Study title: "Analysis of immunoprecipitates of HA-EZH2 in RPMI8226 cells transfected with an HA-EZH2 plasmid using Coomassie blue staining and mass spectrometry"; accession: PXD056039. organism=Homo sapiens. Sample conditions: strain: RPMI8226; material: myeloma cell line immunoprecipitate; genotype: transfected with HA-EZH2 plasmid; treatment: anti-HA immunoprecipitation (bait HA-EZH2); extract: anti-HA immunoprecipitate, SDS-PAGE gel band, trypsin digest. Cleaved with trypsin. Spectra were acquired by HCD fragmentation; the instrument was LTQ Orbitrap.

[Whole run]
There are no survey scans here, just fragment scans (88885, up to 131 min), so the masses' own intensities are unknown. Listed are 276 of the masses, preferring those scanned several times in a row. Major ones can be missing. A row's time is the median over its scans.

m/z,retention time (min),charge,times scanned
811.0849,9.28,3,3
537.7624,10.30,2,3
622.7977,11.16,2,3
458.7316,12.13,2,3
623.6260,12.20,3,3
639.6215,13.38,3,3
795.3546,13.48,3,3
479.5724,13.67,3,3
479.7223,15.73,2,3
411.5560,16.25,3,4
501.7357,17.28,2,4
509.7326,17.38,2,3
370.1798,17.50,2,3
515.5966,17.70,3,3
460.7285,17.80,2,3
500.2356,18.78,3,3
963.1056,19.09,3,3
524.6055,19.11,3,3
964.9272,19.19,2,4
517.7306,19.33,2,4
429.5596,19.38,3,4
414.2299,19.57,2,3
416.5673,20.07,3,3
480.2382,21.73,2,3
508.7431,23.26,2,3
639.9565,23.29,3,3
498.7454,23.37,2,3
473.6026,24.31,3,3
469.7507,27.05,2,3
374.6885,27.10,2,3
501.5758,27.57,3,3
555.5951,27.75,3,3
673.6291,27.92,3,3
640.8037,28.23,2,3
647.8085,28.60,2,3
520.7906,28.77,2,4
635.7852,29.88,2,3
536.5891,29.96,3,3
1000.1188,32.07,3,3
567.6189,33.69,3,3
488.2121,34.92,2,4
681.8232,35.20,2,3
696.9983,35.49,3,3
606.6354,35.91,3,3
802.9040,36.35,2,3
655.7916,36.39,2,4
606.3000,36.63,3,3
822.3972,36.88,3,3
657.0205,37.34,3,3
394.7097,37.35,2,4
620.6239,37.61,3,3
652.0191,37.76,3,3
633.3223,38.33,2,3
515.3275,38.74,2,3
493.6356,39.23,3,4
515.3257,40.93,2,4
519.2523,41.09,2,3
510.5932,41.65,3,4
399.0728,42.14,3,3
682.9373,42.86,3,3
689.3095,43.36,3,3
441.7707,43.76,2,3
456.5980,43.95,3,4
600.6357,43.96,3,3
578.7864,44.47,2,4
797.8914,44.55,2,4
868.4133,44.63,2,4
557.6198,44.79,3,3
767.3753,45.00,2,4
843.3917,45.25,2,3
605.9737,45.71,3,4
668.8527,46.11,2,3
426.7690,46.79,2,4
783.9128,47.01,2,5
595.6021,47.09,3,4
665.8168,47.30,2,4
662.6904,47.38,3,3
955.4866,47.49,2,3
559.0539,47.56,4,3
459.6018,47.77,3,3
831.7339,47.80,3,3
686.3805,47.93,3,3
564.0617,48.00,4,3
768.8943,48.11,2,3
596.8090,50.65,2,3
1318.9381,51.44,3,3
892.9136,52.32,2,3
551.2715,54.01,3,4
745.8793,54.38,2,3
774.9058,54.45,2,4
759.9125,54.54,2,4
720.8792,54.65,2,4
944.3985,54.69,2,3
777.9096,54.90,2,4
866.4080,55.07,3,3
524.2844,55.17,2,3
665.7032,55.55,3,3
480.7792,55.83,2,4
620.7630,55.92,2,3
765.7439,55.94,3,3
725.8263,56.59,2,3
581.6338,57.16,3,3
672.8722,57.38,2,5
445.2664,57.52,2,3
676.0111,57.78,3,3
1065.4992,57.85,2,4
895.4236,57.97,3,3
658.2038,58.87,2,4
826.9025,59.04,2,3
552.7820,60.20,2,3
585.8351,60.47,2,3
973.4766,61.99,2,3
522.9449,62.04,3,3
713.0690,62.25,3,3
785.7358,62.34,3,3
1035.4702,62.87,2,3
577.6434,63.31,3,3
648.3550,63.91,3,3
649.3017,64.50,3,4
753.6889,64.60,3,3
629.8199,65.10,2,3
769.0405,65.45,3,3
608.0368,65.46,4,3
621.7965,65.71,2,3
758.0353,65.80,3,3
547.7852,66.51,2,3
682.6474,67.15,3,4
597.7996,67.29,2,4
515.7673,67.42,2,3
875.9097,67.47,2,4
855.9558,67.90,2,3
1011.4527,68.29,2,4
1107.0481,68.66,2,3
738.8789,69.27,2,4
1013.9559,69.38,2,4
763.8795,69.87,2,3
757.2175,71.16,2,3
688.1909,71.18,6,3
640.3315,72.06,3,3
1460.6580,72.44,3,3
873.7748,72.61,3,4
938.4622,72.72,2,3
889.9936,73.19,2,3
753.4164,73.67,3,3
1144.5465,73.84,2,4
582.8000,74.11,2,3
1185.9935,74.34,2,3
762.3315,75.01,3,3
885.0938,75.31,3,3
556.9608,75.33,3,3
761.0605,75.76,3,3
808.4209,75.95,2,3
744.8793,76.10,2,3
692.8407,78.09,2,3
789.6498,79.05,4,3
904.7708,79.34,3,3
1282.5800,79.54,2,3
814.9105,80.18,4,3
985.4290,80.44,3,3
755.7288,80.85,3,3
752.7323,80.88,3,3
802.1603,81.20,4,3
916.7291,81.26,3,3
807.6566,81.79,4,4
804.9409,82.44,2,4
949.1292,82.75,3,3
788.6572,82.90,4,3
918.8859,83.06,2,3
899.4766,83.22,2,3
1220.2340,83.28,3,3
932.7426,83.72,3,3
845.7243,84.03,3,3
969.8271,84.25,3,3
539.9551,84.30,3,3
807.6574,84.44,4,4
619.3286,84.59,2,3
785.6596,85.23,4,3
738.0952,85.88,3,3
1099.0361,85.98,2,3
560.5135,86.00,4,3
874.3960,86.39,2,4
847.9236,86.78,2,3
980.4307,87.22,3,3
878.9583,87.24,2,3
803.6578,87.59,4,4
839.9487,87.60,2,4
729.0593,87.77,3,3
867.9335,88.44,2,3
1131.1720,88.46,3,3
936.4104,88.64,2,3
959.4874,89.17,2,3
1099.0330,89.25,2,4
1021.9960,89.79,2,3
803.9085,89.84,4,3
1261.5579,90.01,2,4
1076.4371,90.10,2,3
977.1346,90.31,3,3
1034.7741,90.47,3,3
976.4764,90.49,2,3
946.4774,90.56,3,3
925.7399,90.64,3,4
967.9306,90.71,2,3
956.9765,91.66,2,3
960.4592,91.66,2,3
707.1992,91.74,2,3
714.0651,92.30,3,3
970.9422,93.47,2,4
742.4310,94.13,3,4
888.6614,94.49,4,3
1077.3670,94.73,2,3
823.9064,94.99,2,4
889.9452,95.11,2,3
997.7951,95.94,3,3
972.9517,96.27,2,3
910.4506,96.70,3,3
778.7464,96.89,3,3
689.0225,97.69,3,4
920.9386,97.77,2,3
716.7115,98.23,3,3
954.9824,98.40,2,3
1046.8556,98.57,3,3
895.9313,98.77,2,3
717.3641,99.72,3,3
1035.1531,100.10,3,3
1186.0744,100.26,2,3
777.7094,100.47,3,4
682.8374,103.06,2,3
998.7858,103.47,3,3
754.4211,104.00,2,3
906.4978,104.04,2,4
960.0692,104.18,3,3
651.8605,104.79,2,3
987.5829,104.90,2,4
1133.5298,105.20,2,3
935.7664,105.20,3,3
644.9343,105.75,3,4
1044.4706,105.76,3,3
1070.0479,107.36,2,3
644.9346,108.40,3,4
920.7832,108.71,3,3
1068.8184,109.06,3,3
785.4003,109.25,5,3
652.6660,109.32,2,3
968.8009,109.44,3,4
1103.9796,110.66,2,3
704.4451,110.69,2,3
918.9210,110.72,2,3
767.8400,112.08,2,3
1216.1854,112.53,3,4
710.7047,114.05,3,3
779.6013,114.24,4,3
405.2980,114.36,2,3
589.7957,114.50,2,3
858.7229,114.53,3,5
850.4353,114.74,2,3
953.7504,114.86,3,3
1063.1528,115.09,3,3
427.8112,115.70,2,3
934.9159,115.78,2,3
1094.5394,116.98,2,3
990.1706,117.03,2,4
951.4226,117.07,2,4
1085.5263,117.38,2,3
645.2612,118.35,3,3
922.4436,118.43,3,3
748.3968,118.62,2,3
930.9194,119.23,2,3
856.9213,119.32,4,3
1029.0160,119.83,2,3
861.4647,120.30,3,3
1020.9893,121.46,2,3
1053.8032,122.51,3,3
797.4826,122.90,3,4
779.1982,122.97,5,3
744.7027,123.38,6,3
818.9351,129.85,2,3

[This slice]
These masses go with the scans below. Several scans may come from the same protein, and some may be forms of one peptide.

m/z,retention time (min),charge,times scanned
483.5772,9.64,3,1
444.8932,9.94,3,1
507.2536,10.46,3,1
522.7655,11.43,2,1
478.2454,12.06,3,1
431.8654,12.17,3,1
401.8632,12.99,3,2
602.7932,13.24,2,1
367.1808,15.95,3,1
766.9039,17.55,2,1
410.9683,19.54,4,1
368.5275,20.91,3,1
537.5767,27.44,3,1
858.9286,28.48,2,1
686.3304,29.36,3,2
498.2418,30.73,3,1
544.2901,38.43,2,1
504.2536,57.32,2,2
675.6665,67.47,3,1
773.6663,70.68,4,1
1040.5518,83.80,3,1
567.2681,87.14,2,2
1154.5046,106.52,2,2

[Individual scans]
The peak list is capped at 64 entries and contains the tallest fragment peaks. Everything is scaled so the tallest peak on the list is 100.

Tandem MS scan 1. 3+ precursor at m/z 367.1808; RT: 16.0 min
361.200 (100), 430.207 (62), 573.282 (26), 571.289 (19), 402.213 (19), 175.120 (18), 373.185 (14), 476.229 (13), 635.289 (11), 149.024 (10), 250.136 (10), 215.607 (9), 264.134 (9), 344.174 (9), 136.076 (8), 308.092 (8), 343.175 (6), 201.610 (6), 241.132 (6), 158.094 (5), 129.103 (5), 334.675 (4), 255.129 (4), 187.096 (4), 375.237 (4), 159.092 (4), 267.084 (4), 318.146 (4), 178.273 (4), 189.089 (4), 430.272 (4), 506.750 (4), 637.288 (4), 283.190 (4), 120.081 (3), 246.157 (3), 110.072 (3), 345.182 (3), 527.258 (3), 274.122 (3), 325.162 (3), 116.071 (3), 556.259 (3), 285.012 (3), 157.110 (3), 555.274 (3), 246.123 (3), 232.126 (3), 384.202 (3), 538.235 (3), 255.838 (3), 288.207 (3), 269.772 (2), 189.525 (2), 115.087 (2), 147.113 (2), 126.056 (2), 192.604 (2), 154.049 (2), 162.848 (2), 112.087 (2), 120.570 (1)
Candidates:
1) SERGPPDWR | 99%
Source protein: Putative RNA-binding protein Luc7-like 1 (LUC7L, Q9NQ29)
Fragment assignments: 175.120 y1 | 361.200 y2 | 476.229 y3 | 573.282 y4 | 506.750 y8^2 | 373.185 b3 | 187.096 b3^2 | 430.207 b4 | 215.607 b4^2 | 527.258 b5 | 264.134 b5^2 | 157.110 y1-H2O | 158.094 y1-NH3 | 344.174 y2-NH3 | 555.274 y4-H2O | 556.259 y4-NH3 | 255.129 b5-H2O^2 | 189.089 a2 | 402.213 a4 | 325.162 internal-ERG-H2O | 343.175 internal-ERG | 112.087 R-NH3 immonium | 159.092 W immonium

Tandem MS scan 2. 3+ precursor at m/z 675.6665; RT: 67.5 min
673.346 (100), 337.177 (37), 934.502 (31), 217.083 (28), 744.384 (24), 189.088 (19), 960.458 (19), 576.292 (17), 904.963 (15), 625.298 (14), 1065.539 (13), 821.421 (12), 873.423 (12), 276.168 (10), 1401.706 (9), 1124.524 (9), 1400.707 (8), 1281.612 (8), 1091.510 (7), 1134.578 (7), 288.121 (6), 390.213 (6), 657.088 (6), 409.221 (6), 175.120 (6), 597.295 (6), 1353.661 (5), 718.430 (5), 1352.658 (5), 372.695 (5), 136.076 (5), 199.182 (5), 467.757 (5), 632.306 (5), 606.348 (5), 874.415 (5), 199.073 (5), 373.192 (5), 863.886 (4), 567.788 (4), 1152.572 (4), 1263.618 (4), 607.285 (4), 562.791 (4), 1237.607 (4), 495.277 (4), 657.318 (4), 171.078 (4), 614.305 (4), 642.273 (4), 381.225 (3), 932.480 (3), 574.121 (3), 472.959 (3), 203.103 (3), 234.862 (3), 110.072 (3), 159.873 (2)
Candidates:
1) SEASLHPVLMSEAPWNTR | 99%
Source protein: Actin-like protein 6A (ACTL6A, O96019)
Fragment assignments: 175.120 y1 | 276.168 y2 | 390.213 y3 | 576.292 y4 | 673.346 y5 | 337.177 y5^2 | 744.384 y6 | 372.695 y6^2 | 873.423 y7 | 960.458 y8 | 1400.707 y12 | 904.963 y16^2 | 217.083 b2 | 288.121 b3 | 625.298 b6 | 821.421 b8 | 934.502 b9 | 467.757 b9^2 | 1065.539 b10 | 1152.572 b11 | 1281.612 b12 | 1352.658 b13 | 199.073 b2-H2O | 607.285 b6-H2O | 1134.578 b11-H2O | 567.788 b11-H2O^2 | 1263.618 b12-H2O | 632.306 b12-H2O^2 | 189.088 a2 | 409.221 internal-ASLH | 110.072 H immonium | 1353.661 b13 13C | 1401.706 y12 13C

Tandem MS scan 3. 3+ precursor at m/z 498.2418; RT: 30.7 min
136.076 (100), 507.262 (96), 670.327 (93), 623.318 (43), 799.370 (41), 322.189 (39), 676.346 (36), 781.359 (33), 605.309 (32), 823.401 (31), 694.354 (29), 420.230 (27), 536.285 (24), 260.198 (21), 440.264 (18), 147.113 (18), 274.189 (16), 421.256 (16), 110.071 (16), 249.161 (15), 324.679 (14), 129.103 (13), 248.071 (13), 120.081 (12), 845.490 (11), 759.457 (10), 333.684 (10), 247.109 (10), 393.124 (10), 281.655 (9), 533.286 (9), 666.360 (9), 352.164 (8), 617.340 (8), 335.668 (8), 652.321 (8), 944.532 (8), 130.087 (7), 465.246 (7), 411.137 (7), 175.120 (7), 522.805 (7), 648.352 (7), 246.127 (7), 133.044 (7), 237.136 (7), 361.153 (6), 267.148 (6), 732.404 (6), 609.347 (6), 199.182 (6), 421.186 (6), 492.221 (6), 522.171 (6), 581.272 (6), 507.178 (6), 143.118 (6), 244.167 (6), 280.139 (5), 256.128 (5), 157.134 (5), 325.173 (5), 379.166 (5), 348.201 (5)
Candidates:
1) ALHVDSAEYSC[+57.0215]LK | 99%
Source protein: COUP transcription factor 2 (NR2F2, P24468) (or a close relative)
Fragment assignments: 147.113 y1 | 260.198 y2 | 420.230 y3 | 507.262 y4 | 670.327 y5 | 335.668 y5^2 | 799.370 y6 | 322.189 b3 | 421.256 b4 | 536.285 b5 | 623.318 b6 | 694.354 b7 | 823.401 b8 | 129.103 y1-H2O | 130.087 y1-NH3 | 652.321 y5-H2O | 781.359 y6-H2O | 605.309 b6-H2O | 676.346 b7-H2O | 157.134 a2 | 666.360 a7 | 237.136 internal-HV | 248.071 internal-SC[+57.0215] | 352.164 internal-HVD | 361.153 internal-SC[+57.0215]L | 393.124 internal-YSC[+57.0215]-H2O | 411.137 internal-YSC[+57.0215] | 465.246 internal-LHVD | 110.071 H immonium | 133.044 C(cam) immonium | 136.076 Y immonium

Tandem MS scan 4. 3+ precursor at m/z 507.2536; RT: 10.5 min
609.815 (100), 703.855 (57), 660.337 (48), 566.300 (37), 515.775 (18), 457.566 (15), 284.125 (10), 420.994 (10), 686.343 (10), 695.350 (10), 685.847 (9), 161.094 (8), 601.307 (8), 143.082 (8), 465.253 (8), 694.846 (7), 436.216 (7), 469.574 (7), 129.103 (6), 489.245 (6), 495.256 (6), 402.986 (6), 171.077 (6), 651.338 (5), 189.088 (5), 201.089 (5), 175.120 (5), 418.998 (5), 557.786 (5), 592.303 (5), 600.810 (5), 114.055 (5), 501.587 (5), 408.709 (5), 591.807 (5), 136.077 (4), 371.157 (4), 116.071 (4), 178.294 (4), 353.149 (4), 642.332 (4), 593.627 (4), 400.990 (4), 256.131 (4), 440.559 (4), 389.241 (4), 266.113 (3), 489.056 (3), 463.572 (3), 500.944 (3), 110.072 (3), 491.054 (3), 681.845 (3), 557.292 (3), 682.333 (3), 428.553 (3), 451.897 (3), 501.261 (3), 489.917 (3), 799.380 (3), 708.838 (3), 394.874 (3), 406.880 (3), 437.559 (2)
Candidates:
1) [+42.0106]-ASTSTTIRSHSSSR | 99%
Source protein: Keratin, type II cytoskeletal 6A (KRT6A, P02538) (or a close relative), a common contaminant
Fragment assignments: 175.120 y1 | 436.216 y4 | 408.709 y7^2 | 465.253 y8^2 | 515.775 y9^2 | 566.300 y10^2 | 609.815 y11^2 | 406.880 y11^3 | 660.337 y12^2 | 440.559 y12^3 | 703.855 y13^2 | 469.574 y13^3 | 114.055 b1 | 201.089 b2 | 799.380 y7-NH3 | 557.292 y10-H2O^2 | 557.786 y10-NH3^2 | 600.810 y11-H2O^2 | 601.307 y11-NH3^2 | 651.338 y12-H2O^2 | 694.846 y13-H2O^2 | 695.350 y13-NH3^2 | 284.125 b3-H2O | 371.157 b4-H2O | 686.343 b7-H2O | 501.587 parent-NH3^3 | 161.094 internal-ST-CO | 171.077 internal-ST-H2O | 189.088 internal-ST | 110.072 H immonium

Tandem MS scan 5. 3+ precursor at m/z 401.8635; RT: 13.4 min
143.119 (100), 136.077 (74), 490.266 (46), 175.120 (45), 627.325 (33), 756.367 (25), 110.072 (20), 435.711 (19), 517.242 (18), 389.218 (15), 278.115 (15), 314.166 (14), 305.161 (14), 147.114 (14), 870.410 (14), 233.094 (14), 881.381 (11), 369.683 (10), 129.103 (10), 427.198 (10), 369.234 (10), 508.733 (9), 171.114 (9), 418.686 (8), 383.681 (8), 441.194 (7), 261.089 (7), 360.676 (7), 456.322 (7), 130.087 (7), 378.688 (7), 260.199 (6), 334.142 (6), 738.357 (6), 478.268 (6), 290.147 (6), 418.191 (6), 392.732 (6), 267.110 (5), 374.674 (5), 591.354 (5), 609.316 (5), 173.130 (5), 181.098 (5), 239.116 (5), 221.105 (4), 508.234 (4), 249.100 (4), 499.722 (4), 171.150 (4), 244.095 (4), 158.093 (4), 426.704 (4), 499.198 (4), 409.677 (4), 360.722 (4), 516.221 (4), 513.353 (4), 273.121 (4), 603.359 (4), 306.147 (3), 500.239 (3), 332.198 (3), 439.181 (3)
Candidates:
1) GLYNEHTVDR | 99%
Source protein: RNA demethylase ALKBH5 (ALKBH5, Q6P6C2)
Fragment assignments: 175.120 y1 | 290.147 y2 | 389.218 y3 | 490.266 y4 | 627.325 y5 | 314.166 y5^2 | 756.367 y6 | 378.688 y6^2 | 870.410 y7 | 435.711 y7^2 | 517.242 y8^2 | 171.114 b2 | 158.093 y1-NH3 | 273.121 y2-NH3 | 609.316 y5-H2O | 305.161 y5-H2O^2 | 738.357 y6-H2O | 369.683 y6-H2O^2 | 426.704 y7-H2O^2 | 427.198 y7-NH3^2 | 508.234 y8-H2O^2 | 508.733 y8-NH3^2 | 143.119 a2 | 221.105 internal-HT-H2O | 239.116 internal-HT | 244.095 internal-NE | 249.100 internal-EH-H2O | 267.110 internal-EH | 278.115 internal-YN | 110.072 H immonium | 136.077 Y immonium

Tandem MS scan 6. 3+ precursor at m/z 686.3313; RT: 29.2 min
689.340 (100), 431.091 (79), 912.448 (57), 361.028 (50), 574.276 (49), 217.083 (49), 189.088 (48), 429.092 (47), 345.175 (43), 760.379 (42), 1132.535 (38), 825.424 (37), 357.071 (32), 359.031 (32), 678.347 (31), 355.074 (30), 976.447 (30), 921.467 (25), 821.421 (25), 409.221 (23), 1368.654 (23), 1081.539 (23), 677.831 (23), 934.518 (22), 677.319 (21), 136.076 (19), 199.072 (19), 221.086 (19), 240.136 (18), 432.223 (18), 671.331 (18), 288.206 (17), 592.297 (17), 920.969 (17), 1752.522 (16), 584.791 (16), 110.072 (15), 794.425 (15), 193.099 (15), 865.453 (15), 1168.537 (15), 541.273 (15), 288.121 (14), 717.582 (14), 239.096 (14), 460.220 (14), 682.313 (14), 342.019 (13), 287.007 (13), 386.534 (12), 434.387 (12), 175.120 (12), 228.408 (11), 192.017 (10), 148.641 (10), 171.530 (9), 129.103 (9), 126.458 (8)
Against scan 2, this peptide measures about 31.99 Da heavier. Recurring here: scan 2's b2, b3, b8 and y1. Moved by the same mass, divided by the ion's charge: that scan's y16^2 to 920.969.
Candidates:
1) SEASLHPVLM[+15.9949]SEAPW[+15.9949]NTR | 70%
2) other | 30%
Source protein: Actin-like protein 6A (ACTL6A, O96019), if the peptide is right
Fragment assignments: 175.120 y1 | 689.340 y5 | 345.175 y5^2 | 760.379 y6 | 976.447 y8 | 920.969 y16^2 | 217.083 b2 | 288.121 b3 | 821.421 b8 | 1081.539 b10 | 541.273 b10^2 | 584.791 b11^2 | 1368.654 b13 | 574.276 y4-H2O | 671.331 y5-H2O | 912.448 y16-NH3^2 | 199.072 b2-H2O | 189.088 a2 | 409.221 internal-ASLH | 110.072 H immonium | 921.467 y16^2 13C

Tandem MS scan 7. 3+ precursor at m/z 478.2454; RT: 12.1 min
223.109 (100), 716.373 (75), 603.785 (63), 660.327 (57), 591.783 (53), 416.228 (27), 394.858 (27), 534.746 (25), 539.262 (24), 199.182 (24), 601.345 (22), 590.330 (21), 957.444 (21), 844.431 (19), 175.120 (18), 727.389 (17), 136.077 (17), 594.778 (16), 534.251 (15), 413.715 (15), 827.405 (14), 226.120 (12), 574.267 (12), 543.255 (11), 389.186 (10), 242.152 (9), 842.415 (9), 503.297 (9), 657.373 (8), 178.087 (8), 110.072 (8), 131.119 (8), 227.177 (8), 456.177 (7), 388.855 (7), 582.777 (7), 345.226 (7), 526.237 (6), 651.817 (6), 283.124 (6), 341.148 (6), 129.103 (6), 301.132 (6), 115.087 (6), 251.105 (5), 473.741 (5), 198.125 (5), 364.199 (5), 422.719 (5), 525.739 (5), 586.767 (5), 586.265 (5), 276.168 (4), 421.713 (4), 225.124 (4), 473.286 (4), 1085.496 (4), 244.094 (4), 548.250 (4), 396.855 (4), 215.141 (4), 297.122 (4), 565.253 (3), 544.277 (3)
Candidates:
1) ILEMDKEENRR | 99%
Source protein: RNA demethylase ALKBH5 (ALKBH5, Q6P6C2)
Fragment assignments: 175.120 y1 | 416.228 y6^2 | 473.741 y7^2 | 539.262 y8^2 | 603.785 y9^2 | 660.327 y10^2 | 227.177 b2 | 594.778 y9-H2O^2 | 651.817 y10-NH3^2 | 1085.496 b9-NH3 | 199.182 a2
Probably mixed in: SYPQDDHSNLTR, 3+, precursor 478.22. Ions: 251.105 b2 | 276.168 y2 | 503.297 y4 | 590.330 y5 | 727.389 y6 | 842.415 y7 | 957.444 y8

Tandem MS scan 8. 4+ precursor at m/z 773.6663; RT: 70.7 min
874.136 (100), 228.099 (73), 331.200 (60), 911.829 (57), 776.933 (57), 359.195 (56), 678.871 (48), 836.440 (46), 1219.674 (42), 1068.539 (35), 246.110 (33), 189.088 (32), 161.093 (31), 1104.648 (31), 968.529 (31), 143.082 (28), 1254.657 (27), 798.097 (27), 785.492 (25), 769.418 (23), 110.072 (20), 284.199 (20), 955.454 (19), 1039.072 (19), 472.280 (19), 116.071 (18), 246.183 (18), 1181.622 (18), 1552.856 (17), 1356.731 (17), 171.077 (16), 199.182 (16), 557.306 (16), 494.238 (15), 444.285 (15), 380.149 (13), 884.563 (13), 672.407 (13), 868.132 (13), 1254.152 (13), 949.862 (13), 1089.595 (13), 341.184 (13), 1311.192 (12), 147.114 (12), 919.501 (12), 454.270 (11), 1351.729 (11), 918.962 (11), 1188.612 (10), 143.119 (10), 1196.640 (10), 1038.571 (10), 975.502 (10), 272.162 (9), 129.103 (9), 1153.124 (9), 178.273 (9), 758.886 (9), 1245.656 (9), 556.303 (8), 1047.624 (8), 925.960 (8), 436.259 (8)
Candidates:
1) STGLILDSGATHTTAIPVHDGYVLQQGIVK | 99%
Source protein: Actin-like protein 6A (ACTL6A, O96019)
Fragment assignments: 147.114 y1 | 246.183 y2 | 672.407 y6 | 785.492 y7 | 884.563 y8 | 1047.624 y9 | 1104.648 y10 | 1219.674 y11 | 1356.731 y12 | 678.871 y12^2 | 1552.856 y14 | 776.933 y14^2 | 1038.571 y19^2 | 1153.124 y22^2 | 1196.640 y23^2 | 798.097 y23^3 | 1254.152 y24^2 | 836.440 y24^3 | 874.136 y25^3 | 911.829 y26^3 | 968.529 y28^3 | 189.088 b2 | 246.110 b3 | 359.195 b4 | 472.280 b5 | 129.103 y1-H2O | 171.077 b2-H2O | 228.099 b3-H2O | 341.184 b4-H2O | 454.270 b5-H2O | 161.093 a2 | 331.200 a4 | 444.285 a5 | 769.418 parent-NH3^4 | 272.162 internal-TGL | 284.199 internal-GLI | 110.072 H immonium | 1039.072 y19^2 13C | 1254.657 y24^2 13C

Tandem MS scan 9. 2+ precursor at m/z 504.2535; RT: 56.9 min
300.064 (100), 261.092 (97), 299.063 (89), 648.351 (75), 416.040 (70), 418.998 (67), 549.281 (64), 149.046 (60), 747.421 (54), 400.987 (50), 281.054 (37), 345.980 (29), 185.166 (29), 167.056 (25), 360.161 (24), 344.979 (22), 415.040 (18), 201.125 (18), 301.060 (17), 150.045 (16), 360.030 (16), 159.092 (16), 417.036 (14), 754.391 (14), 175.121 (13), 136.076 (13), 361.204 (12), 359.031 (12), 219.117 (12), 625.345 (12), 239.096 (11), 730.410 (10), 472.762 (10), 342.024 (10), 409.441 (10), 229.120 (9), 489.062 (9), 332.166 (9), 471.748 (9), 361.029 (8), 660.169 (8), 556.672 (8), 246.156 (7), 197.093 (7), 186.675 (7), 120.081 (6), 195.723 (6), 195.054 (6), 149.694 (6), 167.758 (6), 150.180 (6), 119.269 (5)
Candidates:
1) [+42.0106]-AM[+15.9949]VVSTWR | 99%
Source protein: COUP transcription factor 2 (NR2F2, P24468)
Fragment assignments: 175.121 y1 | 361.204 y2 | 549.281 y4 | 648.351 y5 | 747.421 y6 | 261.092 b2 | 360.161 b3 | 197.093 b2-CH4SO | 332.166 a3 | 159.092 W immonium

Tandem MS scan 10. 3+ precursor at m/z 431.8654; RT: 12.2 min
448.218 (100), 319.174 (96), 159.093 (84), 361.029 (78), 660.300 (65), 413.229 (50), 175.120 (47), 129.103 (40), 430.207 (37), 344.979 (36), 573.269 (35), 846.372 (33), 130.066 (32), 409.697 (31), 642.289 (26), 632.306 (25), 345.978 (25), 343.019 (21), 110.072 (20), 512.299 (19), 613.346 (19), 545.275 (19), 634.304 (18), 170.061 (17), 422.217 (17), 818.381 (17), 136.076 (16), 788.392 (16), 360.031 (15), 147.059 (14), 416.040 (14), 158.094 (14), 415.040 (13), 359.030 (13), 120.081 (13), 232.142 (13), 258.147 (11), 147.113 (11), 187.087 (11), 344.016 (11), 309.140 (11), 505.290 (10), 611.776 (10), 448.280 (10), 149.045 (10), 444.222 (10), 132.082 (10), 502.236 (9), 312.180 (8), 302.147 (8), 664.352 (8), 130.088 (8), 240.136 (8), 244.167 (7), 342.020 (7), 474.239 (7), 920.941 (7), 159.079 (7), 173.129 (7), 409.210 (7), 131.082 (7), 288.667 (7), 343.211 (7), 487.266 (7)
Candidates:
1) ASREESWESGR | 99%
Source protein: Putative RNA-binding protein Luc7-like 1 (LUC7L, Q9NQ29)
Fragment assignments: 175.120 y1 | 232.142 y2 | 319.174 y3 | 448.218 y4 | 634.304 y5 | 611.776 y10^2 | 159.079 b2 | 158.094 b3^2 | 444.222 b4 | 573.269 b5 | 660.300 b6 | 846.372 b7 | 302.147 y3-NH3 | 430.207 y4-H2O | 309.140 y5-NH3^2 | 642.289 b6-H2O | 131.082 a2 | 545.275 a5 | 632.306 a6 | 818.381 a7 | 159.093 W immonium

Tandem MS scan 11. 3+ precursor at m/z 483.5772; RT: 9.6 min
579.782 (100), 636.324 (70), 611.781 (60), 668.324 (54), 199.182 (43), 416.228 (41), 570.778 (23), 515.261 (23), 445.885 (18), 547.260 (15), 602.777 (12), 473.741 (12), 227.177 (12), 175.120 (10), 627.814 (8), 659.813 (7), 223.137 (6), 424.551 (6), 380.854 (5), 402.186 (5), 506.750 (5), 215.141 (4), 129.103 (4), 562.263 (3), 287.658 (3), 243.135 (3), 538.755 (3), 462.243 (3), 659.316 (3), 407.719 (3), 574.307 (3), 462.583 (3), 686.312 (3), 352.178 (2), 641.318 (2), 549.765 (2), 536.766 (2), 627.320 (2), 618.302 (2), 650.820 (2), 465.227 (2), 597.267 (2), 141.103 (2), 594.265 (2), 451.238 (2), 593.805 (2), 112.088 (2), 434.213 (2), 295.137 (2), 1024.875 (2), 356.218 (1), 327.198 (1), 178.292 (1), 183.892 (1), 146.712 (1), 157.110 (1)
Against scan 7, the neutral mass is about 16.00 Da heavier. The peaks in common include that scan's b2, y1, y6^2 and y7^2. Shifted by that mass, divided by the ion's charge: that scan's y8^2 to 547.260, y9^2 to 611.781, y10^2 to 668.324.
Candidates:
1) ILEM[+15.9949]DKEENRR | 99%
Source protein: RNA demethylase ALKBH5 (ALKBH5, Q6P6C2)
Fragment assignments: 175.120 y1 | 223.137 y3^2 | 574.307 y4 | 287.658 y4^2 | 352.178 y5^2 | 416.228 y6^2 | 473.741 y7^2 | 547.260 y8^2 | 611.781 y9^2 | 668.324 y10^2 | 445.885 y10^3 | 227.177 b2 | 356.218 b3 | 157.110 y1-H2O | 407.719 y6-NH3^2 | 465.227 y7-NH3^2 | 515.261 y8-CH4SO^2 | 579.782 y9-CH4SO^2 | 602.777 y9-H2O^2 | 636.324 y10-CH4SO^2 | 659.316 y10-H2O^2 | 659.813 y10-NH3^2 | 199.182 a2 | 215.141 internal-LE-CO | 243.135 internal-LE | 112.088 R-NH3 immonium

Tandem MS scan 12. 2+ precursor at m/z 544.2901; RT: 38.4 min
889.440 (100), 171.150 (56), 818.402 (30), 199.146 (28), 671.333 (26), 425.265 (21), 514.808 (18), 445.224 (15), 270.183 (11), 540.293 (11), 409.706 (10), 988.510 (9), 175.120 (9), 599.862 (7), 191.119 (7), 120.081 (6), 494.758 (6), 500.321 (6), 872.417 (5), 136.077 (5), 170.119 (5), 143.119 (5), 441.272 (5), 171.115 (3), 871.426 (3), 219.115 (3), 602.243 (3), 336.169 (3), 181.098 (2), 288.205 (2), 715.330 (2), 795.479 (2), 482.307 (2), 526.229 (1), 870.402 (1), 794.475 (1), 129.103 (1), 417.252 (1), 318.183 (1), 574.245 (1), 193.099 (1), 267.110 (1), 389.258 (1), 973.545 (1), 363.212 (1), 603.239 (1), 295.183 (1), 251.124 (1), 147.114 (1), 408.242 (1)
Candidates:
1) VVAFMDHIR | 99%
Source protein: COUP transcription factor 2 (NR2F2, P24468) (or a close relative)
Fragment assignments: 175.120 y1 | 288.205 y2 | 425.265 y3 | 540.293 y4 | 671.333 y5 | 336.169 y5^2 | 818.402 y6 | 409.706 y6^2 | 889.440 y7 | 445.224 y7^2 | 988.510 y8 | 494.758 y8^2 | 199.146 b2 | 270.183 b3 | 417.252 b4 | 408.242 y3-NH3 | 871.426 y7-H2O | 872.417 y7-NH3 | 171.150 a2 | 389.258 a4 | 143.119 internal-VA-CO | 171.115 internal-VA | 191.119 internal-AF-CO | 219.115 internal-AF | 318.183 internal-VAF | 120.081 F immonium

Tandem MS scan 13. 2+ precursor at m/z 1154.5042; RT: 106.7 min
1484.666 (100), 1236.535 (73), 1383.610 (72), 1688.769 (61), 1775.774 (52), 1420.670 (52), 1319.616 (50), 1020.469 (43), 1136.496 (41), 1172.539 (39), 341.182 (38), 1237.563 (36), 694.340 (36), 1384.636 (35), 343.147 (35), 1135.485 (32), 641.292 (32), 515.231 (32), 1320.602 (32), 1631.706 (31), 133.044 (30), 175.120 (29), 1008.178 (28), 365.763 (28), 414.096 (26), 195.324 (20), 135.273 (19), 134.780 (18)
Candidates:
1) LSC[+57.0215]ATSGFTFTDYYM[+15.9949]SWVR | 99%
Fragment assignments: 175.120 y1 | 694.340 y5 | 1020.469 y7 | 1135.485 y8 | 1236.535 y9 | 1383.610 y10 | 1484.666 y11 | 1631.706 y12 | 1688.769 y13 | 1775.774 y14 | 1172.539 y9-CH4SO | 1319.616 y10-CH4SO | 343.147 b3-H2O | 515.231 b5-H2O | 133.044 C(cam) immonium | 1136.496 y8 13C

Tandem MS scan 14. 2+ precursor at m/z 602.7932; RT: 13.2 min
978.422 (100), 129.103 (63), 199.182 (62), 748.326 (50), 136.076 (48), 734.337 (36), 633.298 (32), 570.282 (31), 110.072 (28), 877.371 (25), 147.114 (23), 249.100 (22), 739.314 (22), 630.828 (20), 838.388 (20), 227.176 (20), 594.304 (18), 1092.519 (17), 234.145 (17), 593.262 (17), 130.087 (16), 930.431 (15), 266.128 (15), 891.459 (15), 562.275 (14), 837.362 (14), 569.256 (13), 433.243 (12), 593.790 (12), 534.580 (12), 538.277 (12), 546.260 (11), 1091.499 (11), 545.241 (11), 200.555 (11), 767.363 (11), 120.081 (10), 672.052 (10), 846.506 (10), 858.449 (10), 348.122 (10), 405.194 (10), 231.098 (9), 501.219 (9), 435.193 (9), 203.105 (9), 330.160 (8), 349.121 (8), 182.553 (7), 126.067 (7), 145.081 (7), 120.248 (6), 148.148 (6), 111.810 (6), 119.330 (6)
Candidates:
1) LLTEDSENQR | 99%
Source protein: Transcription factor E2F3 (E2F3, O00716)
Fragment assignments: 546.260 y4 | 633.298 y5 | 748.326 y6 | 877.371 y7 | 978.422 y8 | 1091.499 y9 | 227.176 b2 | 199.182 a2 | 593.790 parent-H2O^2

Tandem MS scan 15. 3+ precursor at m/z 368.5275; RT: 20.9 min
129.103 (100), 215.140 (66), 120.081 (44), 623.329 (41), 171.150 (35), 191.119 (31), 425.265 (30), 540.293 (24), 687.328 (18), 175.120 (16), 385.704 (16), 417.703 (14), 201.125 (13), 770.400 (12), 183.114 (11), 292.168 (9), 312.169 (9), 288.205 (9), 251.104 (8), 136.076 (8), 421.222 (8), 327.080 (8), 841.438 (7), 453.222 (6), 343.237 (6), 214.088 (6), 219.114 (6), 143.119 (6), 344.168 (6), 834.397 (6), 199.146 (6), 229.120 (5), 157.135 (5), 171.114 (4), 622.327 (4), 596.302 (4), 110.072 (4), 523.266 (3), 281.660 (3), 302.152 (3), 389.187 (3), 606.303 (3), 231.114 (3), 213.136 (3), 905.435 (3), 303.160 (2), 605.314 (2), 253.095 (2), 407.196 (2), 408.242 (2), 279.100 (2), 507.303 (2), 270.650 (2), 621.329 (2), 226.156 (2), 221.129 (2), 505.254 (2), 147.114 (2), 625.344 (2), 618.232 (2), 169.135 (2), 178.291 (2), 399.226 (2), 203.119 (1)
Compared with scan 12, the neutral mass is about 16.00 Da heavier. Recurring here: that scan's b2, y1, y2, y3 and y4. Shifted by that mass, divided by the ion's charge: that scan's y5 to 687.328, y5^2 to 344.168, y6 to 834.397, y6^2 to 417.703, y7 to 905.435.
Candidates:
1) VVAFM[+15.9949]DHIR | 99%
Source protein: COUP transcription factor 2 (NR2F2, P24468) (or a close relative)
Fragment assignments: 175.120 y1 | 288.205 y2 | 425.265 y3 | 213.136 y3^2 | 540.293 y4 | 270.650 y4^2 | 687.328 y5 | 344.168 y5^2 | 834.397 y6 | 417.703 y6^2 | 905.435 y7 | 453.222 y7^2 | 199.146 b2 | 408.242 y3-NH3 | 523.266 y4-NH3 | 623.329 y5-CH4SO | 312.169 y5-CH4SO^2 | 770.400 y6-CH4SO | 385.704 y6-CH4SO^2 | 841.438 y7-CH4SO | 421.222 y7-CH4SO^2 | 171.150 a2 | 110.072 H immonium | 120.081 F immonium

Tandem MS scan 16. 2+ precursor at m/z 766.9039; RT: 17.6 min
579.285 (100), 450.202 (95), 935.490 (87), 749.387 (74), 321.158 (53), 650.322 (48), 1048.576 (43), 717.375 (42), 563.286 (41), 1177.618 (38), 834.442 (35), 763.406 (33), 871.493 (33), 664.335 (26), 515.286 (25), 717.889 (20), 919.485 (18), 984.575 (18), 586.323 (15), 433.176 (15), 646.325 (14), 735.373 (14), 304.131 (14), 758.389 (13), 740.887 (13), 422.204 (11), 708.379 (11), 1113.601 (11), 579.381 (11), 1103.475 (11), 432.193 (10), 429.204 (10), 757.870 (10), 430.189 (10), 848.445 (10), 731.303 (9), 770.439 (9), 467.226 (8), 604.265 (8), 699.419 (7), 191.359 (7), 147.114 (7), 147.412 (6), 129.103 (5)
Candidates:
1) KIGEAEAAVIEAM[+15.9949]GK | 90%
Source protein: Flotillin-2 (FLOT2, Q14254)
Fragment assignments: 147.114 y1 | 422.204 y4 | 664.335 y6 | 763.406 y7 | 834.442 y8 | 646.325 y13^2 | 129.103 y1-H2O | 770.439 y8-CH4SO | 758.389 parent-NH3^2

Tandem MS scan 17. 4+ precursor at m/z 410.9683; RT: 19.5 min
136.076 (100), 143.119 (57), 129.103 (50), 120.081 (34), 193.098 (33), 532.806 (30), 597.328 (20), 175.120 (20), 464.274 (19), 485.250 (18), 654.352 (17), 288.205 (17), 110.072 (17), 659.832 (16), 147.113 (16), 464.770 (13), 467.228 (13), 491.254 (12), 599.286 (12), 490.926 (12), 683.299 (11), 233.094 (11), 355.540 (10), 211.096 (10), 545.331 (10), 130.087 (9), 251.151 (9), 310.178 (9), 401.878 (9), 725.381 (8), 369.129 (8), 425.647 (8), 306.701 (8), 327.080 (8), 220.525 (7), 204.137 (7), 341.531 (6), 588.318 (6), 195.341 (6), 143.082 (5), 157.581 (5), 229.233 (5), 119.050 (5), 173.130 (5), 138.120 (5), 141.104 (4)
Against scan 5, the neutral mass is about 437.28 Da heavier. The peaks in common include that scan's y1. Moved by the same mass, divided by the ion's charge: that scan's y5^2 to 532.806 (y9^2 here), y6^2 to 597.328 (y10^2 here), y7^2 to 654.352 (y11^2 here).
Candidates:
1) GLYNEHTVDRAPLR | 99%
Source protein: RNA demethylase ALKBH5 (ALKBH5, Q6P6C2)
Fragment assignments: 175.120 y1 | 288.205 y2 | 306.701 y5^2 | 464.274 y8^2 | 532.806 y9^2 | 355.540 y9^3 | 597.328 y10^2 | 654.352 y11^2 | 490.926 y12^3 | 588.318 y10-H2O^2 | 143.119 a2 | 467.228 internal-EHTV | 110.072 H immonium | 136.076 Y immonium

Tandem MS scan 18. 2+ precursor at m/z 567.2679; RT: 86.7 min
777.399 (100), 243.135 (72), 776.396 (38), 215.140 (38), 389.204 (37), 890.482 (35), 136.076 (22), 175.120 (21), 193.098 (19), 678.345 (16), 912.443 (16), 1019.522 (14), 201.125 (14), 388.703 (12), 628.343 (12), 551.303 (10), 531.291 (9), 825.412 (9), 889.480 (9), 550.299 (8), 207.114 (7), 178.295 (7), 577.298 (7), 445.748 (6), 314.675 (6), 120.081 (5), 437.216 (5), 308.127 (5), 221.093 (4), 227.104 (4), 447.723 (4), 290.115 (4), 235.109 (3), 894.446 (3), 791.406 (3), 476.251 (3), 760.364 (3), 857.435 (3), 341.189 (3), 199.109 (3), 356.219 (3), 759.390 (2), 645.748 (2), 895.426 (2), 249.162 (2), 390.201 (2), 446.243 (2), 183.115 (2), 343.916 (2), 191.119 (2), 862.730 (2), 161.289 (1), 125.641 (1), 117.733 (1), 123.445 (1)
Candidates: none found
Some peaks fit a peptide that may have been co-isolated: IELPELFDR, 2+, precursor 566.31. Ions: 175.120 y1 | 243.135 b2 | 356.219 b3 | 437.216 y3 | 550.299 y4 | 776.396 y6 | 889.480 y7

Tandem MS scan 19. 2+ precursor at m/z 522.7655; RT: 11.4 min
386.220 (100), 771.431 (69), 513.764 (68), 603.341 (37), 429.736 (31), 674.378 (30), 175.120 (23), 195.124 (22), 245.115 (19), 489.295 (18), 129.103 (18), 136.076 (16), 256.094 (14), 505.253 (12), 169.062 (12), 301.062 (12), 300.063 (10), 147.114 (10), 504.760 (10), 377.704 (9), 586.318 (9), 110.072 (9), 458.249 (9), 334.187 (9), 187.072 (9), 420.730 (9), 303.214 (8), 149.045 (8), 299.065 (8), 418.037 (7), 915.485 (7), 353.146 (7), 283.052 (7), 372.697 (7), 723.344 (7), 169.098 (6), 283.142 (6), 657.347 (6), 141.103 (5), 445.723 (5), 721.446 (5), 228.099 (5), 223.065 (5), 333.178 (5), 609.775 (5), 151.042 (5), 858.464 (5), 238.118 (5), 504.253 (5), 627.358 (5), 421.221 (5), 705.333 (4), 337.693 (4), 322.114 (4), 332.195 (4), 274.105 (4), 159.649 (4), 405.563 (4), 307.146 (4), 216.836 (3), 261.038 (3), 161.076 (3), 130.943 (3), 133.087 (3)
Candidates:
1) EGSPANWKR | 99%
Source protein: Actin-like protein 6A (ACTL6A, O96019)
Fragment assignments: 175.120 y1 | 303.214 y2 | 489.295 y3 | 603.341 y4 | 674.378 y5 | 337.693 y5^2 | 771.431 y6 | 386.220 y6^2 | 858.464 y7 | 429.736 y7^2 | 915.485 y8 | 458.249 y8^2 | 187.072 b2 | 274.105 b3 | 586.318 y4-NH3 | 657.347 y5-NH3 | 377.704 y6-NH3^2 | 420.730 y7-H2O^2 | 421.221 y7-NH3^2 | 169.062 b2-H2O | 256.094 b3-H2O | 353.146 b4-H2O | 513.764 parent-H2O^2 | 141.103 internal-PA-CO | 169.098 internal-PA | 283.142 internal-PAN

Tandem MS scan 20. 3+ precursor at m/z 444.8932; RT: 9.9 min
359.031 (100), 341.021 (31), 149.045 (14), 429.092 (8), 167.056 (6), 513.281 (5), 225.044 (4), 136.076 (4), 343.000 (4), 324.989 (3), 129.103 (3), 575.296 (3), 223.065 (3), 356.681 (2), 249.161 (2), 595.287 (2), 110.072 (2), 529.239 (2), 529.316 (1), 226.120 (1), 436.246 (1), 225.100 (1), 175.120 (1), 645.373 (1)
Candidates:
1) SHVAAEPQPGPSR | 90%
Source protein: Zinc finger protein 275 (ZNF275, Q9NSD4)
Fragment assignments: 175.120 y1 | 513.281 y5 | 225.100 b2 | 595.287 b6 | 110.072 H immonium

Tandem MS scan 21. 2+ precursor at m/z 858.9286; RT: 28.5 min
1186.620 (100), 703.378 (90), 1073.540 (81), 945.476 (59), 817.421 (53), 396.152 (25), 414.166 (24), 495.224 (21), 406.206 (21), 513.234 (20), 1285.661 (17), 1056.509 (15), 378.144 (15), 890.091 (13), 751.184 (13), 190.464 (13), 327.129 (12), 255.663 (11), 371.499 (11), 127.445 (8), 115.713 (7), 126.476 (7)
Candidates:
1) ENTSVLQQNPSLSGSR | 90%
Source protein: Transcription initiation factor TFIID subunit 8 (TAF8, Q7Z7C8)
Fragment assignments: 406.206 y4 | 703.378 y7 | 817.421 y8 | 945.476 y9 | 1073.540 y10 | 1186.620 y11 | 1056.509 y10-NH3 | 327.129 b3-H2O | 414.166 b4-H2O | 513.234 b5-H2O

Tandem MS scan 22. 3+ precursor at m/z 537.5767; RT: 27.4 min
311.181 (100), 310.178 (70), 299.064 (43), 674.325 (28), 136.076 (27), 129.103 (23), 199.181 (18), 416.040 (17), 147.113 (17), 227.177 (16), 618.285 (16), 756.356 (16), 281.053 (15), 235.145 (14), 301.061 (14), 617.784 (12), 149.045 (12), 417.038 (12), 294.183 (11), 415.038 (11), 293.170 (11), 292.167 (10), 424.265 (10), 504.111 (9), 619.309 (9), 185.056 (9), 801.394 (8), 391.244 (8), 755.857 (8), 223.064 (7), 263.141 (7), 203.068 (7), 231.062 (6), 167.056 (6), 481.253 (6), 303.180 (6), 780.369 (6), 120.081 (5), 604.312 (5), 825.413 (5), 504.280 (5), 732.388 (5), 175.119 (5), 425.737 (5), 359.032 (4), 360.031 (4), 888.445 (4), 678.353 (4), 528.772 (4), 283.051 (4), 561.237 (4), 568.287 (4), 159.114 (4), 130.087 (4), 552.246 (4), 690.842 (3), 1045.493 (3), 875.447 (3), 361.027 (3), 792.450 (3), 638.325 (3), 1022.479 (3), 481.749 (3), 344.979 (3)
Candidates:
1) DDGSTLM[+15.9949]E[+14.0157]IDGDKGK | 40%
2) other | 60%
Source protein: Actin-like protein 6A (ACTL6A, O96019), if the peptide is right
Fragment assignments: 147.113 y1 | 504.280 y5 | 619.309 y6 | 732.388 y7 | 875.447 y8 | 1022.479 y9 | 568.287 y10^2 | 690.842 y13^2 | 231.062 b2 | 129.103 y1-H2O | 130.087 y1-NH3 | 203.068 a2

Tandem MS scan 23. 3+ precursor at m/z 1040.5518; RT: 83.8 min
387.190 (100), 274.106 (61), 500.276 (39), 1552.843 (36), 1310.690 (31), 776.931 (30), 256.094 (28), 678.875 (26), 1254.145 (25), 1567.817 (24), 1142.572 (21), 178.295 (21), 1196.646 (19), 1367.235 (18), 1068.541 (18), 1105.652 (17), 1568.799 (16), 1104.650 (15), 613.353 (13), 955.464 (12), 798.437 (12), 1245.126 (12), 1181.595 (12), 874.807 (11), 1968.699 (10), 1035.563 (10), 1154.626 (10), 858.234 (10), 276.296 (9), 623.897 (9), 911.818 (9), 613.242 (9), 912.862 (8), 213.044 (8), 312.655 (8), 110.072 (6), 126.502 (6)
Candidates:
1) [+27.9949]-STGLILDSGATHTTAIPVHDGYVLQQGIVK | 35%
2) other | 65%
Source protein: Actin-like protein 6A (ACTL6A, O96019), if the peptide is right
Fragment assignments: 1104.650 y10 | 678.875 y12^2 | 1552.843 y14 | 776.931 y14^2 | 1196.646 y23^2 | 1254.145 y24^2 | 1310.690 y25^2 | 1367.235 y26^2 | 274.106 b3 | 387.190 b4 | 500.276 b5 | 613.353 b6 | 1181.595 b12 | 1567.817 b16 | 1245.126 y24-H2O^2 | 256.094 b3-H2O | 110.072 H immonium | 1105.652 y10 13C

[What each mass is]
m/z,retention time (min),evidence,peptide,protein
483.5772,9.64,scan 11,ILEM[+15.9949]DKEENRR,ALKBH5
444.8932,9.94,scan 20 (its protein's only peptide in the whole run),SHVAAEPQPGPSR,ZNF275 (rests on one peptide)
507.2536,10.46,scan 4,[+42.0106]-ASTSTTIRSHSSSR,"KRT6A (or a close relative), a contaminant"
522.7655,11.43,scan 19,EGSPANWKR,ACTL6A
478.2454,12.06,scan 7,ILEMDKEENRR,ALKBH5
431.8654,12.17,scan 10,ASREESWESGR,LUC7L
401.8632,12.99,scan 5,GLYNEHTVDR,ALKBH5
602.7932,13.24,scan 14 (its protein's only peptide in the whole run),LLTEDSENQR,E2F3 (rests on one peptide)
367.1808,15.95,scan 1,SERGPPDWR,LUC7L
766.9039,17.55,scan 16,KIGEAEAAVIEAM[+15.9949]GK,FLOT2
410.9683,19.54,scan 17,GLYNEHTVDRAPLR,ALKBH5
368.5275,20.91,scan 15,VVAFM[+15.9949]DHIR,NR2F2 (or a close relative)
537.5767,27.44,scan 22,DDGSTLM[+15.9949]E[+14.0157]IDGDKGK (only a guess),"ACTL6A, if the peptide is right"
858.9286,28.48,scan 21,ENTSVLQQNPSLSGSR,TAF8
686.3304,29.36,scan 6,SEASLHPVLM[+15.9949]SEAPW[+15.9949]NTR (uncertain),"ACTL6A, if the peptide is right"
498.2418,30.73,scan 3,ALHVDSAEYSC[+57.0215]LK,NR2F2 (or a close relative)
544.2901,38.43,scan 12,VVAFMDHIR,NR2F2 (or a close relative)
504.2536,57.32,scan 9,[+42.0106]-AM[+15.9949]VVSTWR,NR2F2
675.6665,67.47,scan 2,SEASLHPVLMSEAPWNTR,ACTL6A
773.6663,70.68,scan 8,STGLILDSGATHTTAIPVHDGYVLQQGIVK,ACTL6A
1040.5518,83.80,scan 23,[+27.9949]-STGLILDSGATHTTAIPVHDGYVLQQGIVK (only a guess),"ACTL6A, if the peptide is right"
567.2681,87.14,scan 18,no label,-
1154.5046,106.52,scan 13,LSC[+57.0215]ATSGFTFTDYYM[+15.9949]SWVR,-

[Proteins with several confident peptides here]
- Scans 1 and 10: 2 peptides of Putative RNA-binding protein Luc7-like 1 (LUC7L, Q9NQ29). These scans cover residues 331-350 of its 371 residues.
- Scans 2, 8 and 19: 3 peptides of Actin-like protein 6A (ACTL6A, O96019). These scans cover residues 113-130, 165-194 and 231-239 of its 429 residues. Scans 6, 22 and 23 may belong here too.
- Scans 3, 9, 12 and 15: 3 peptides of COUP transcription factor 2 (NR2F2, P24468). These scans cover residues 2-9, 285-293 and 304-316 of its 414 residues. 2 of the peptides could also come from a close relative.
- Scans 5, 7, 11 and 17: 3 peptides of RNA demethylase ALKBH5 (ALKBH5, Q6P6C2). These scans cover residues 117-130 and 339-349 of its 394 residues.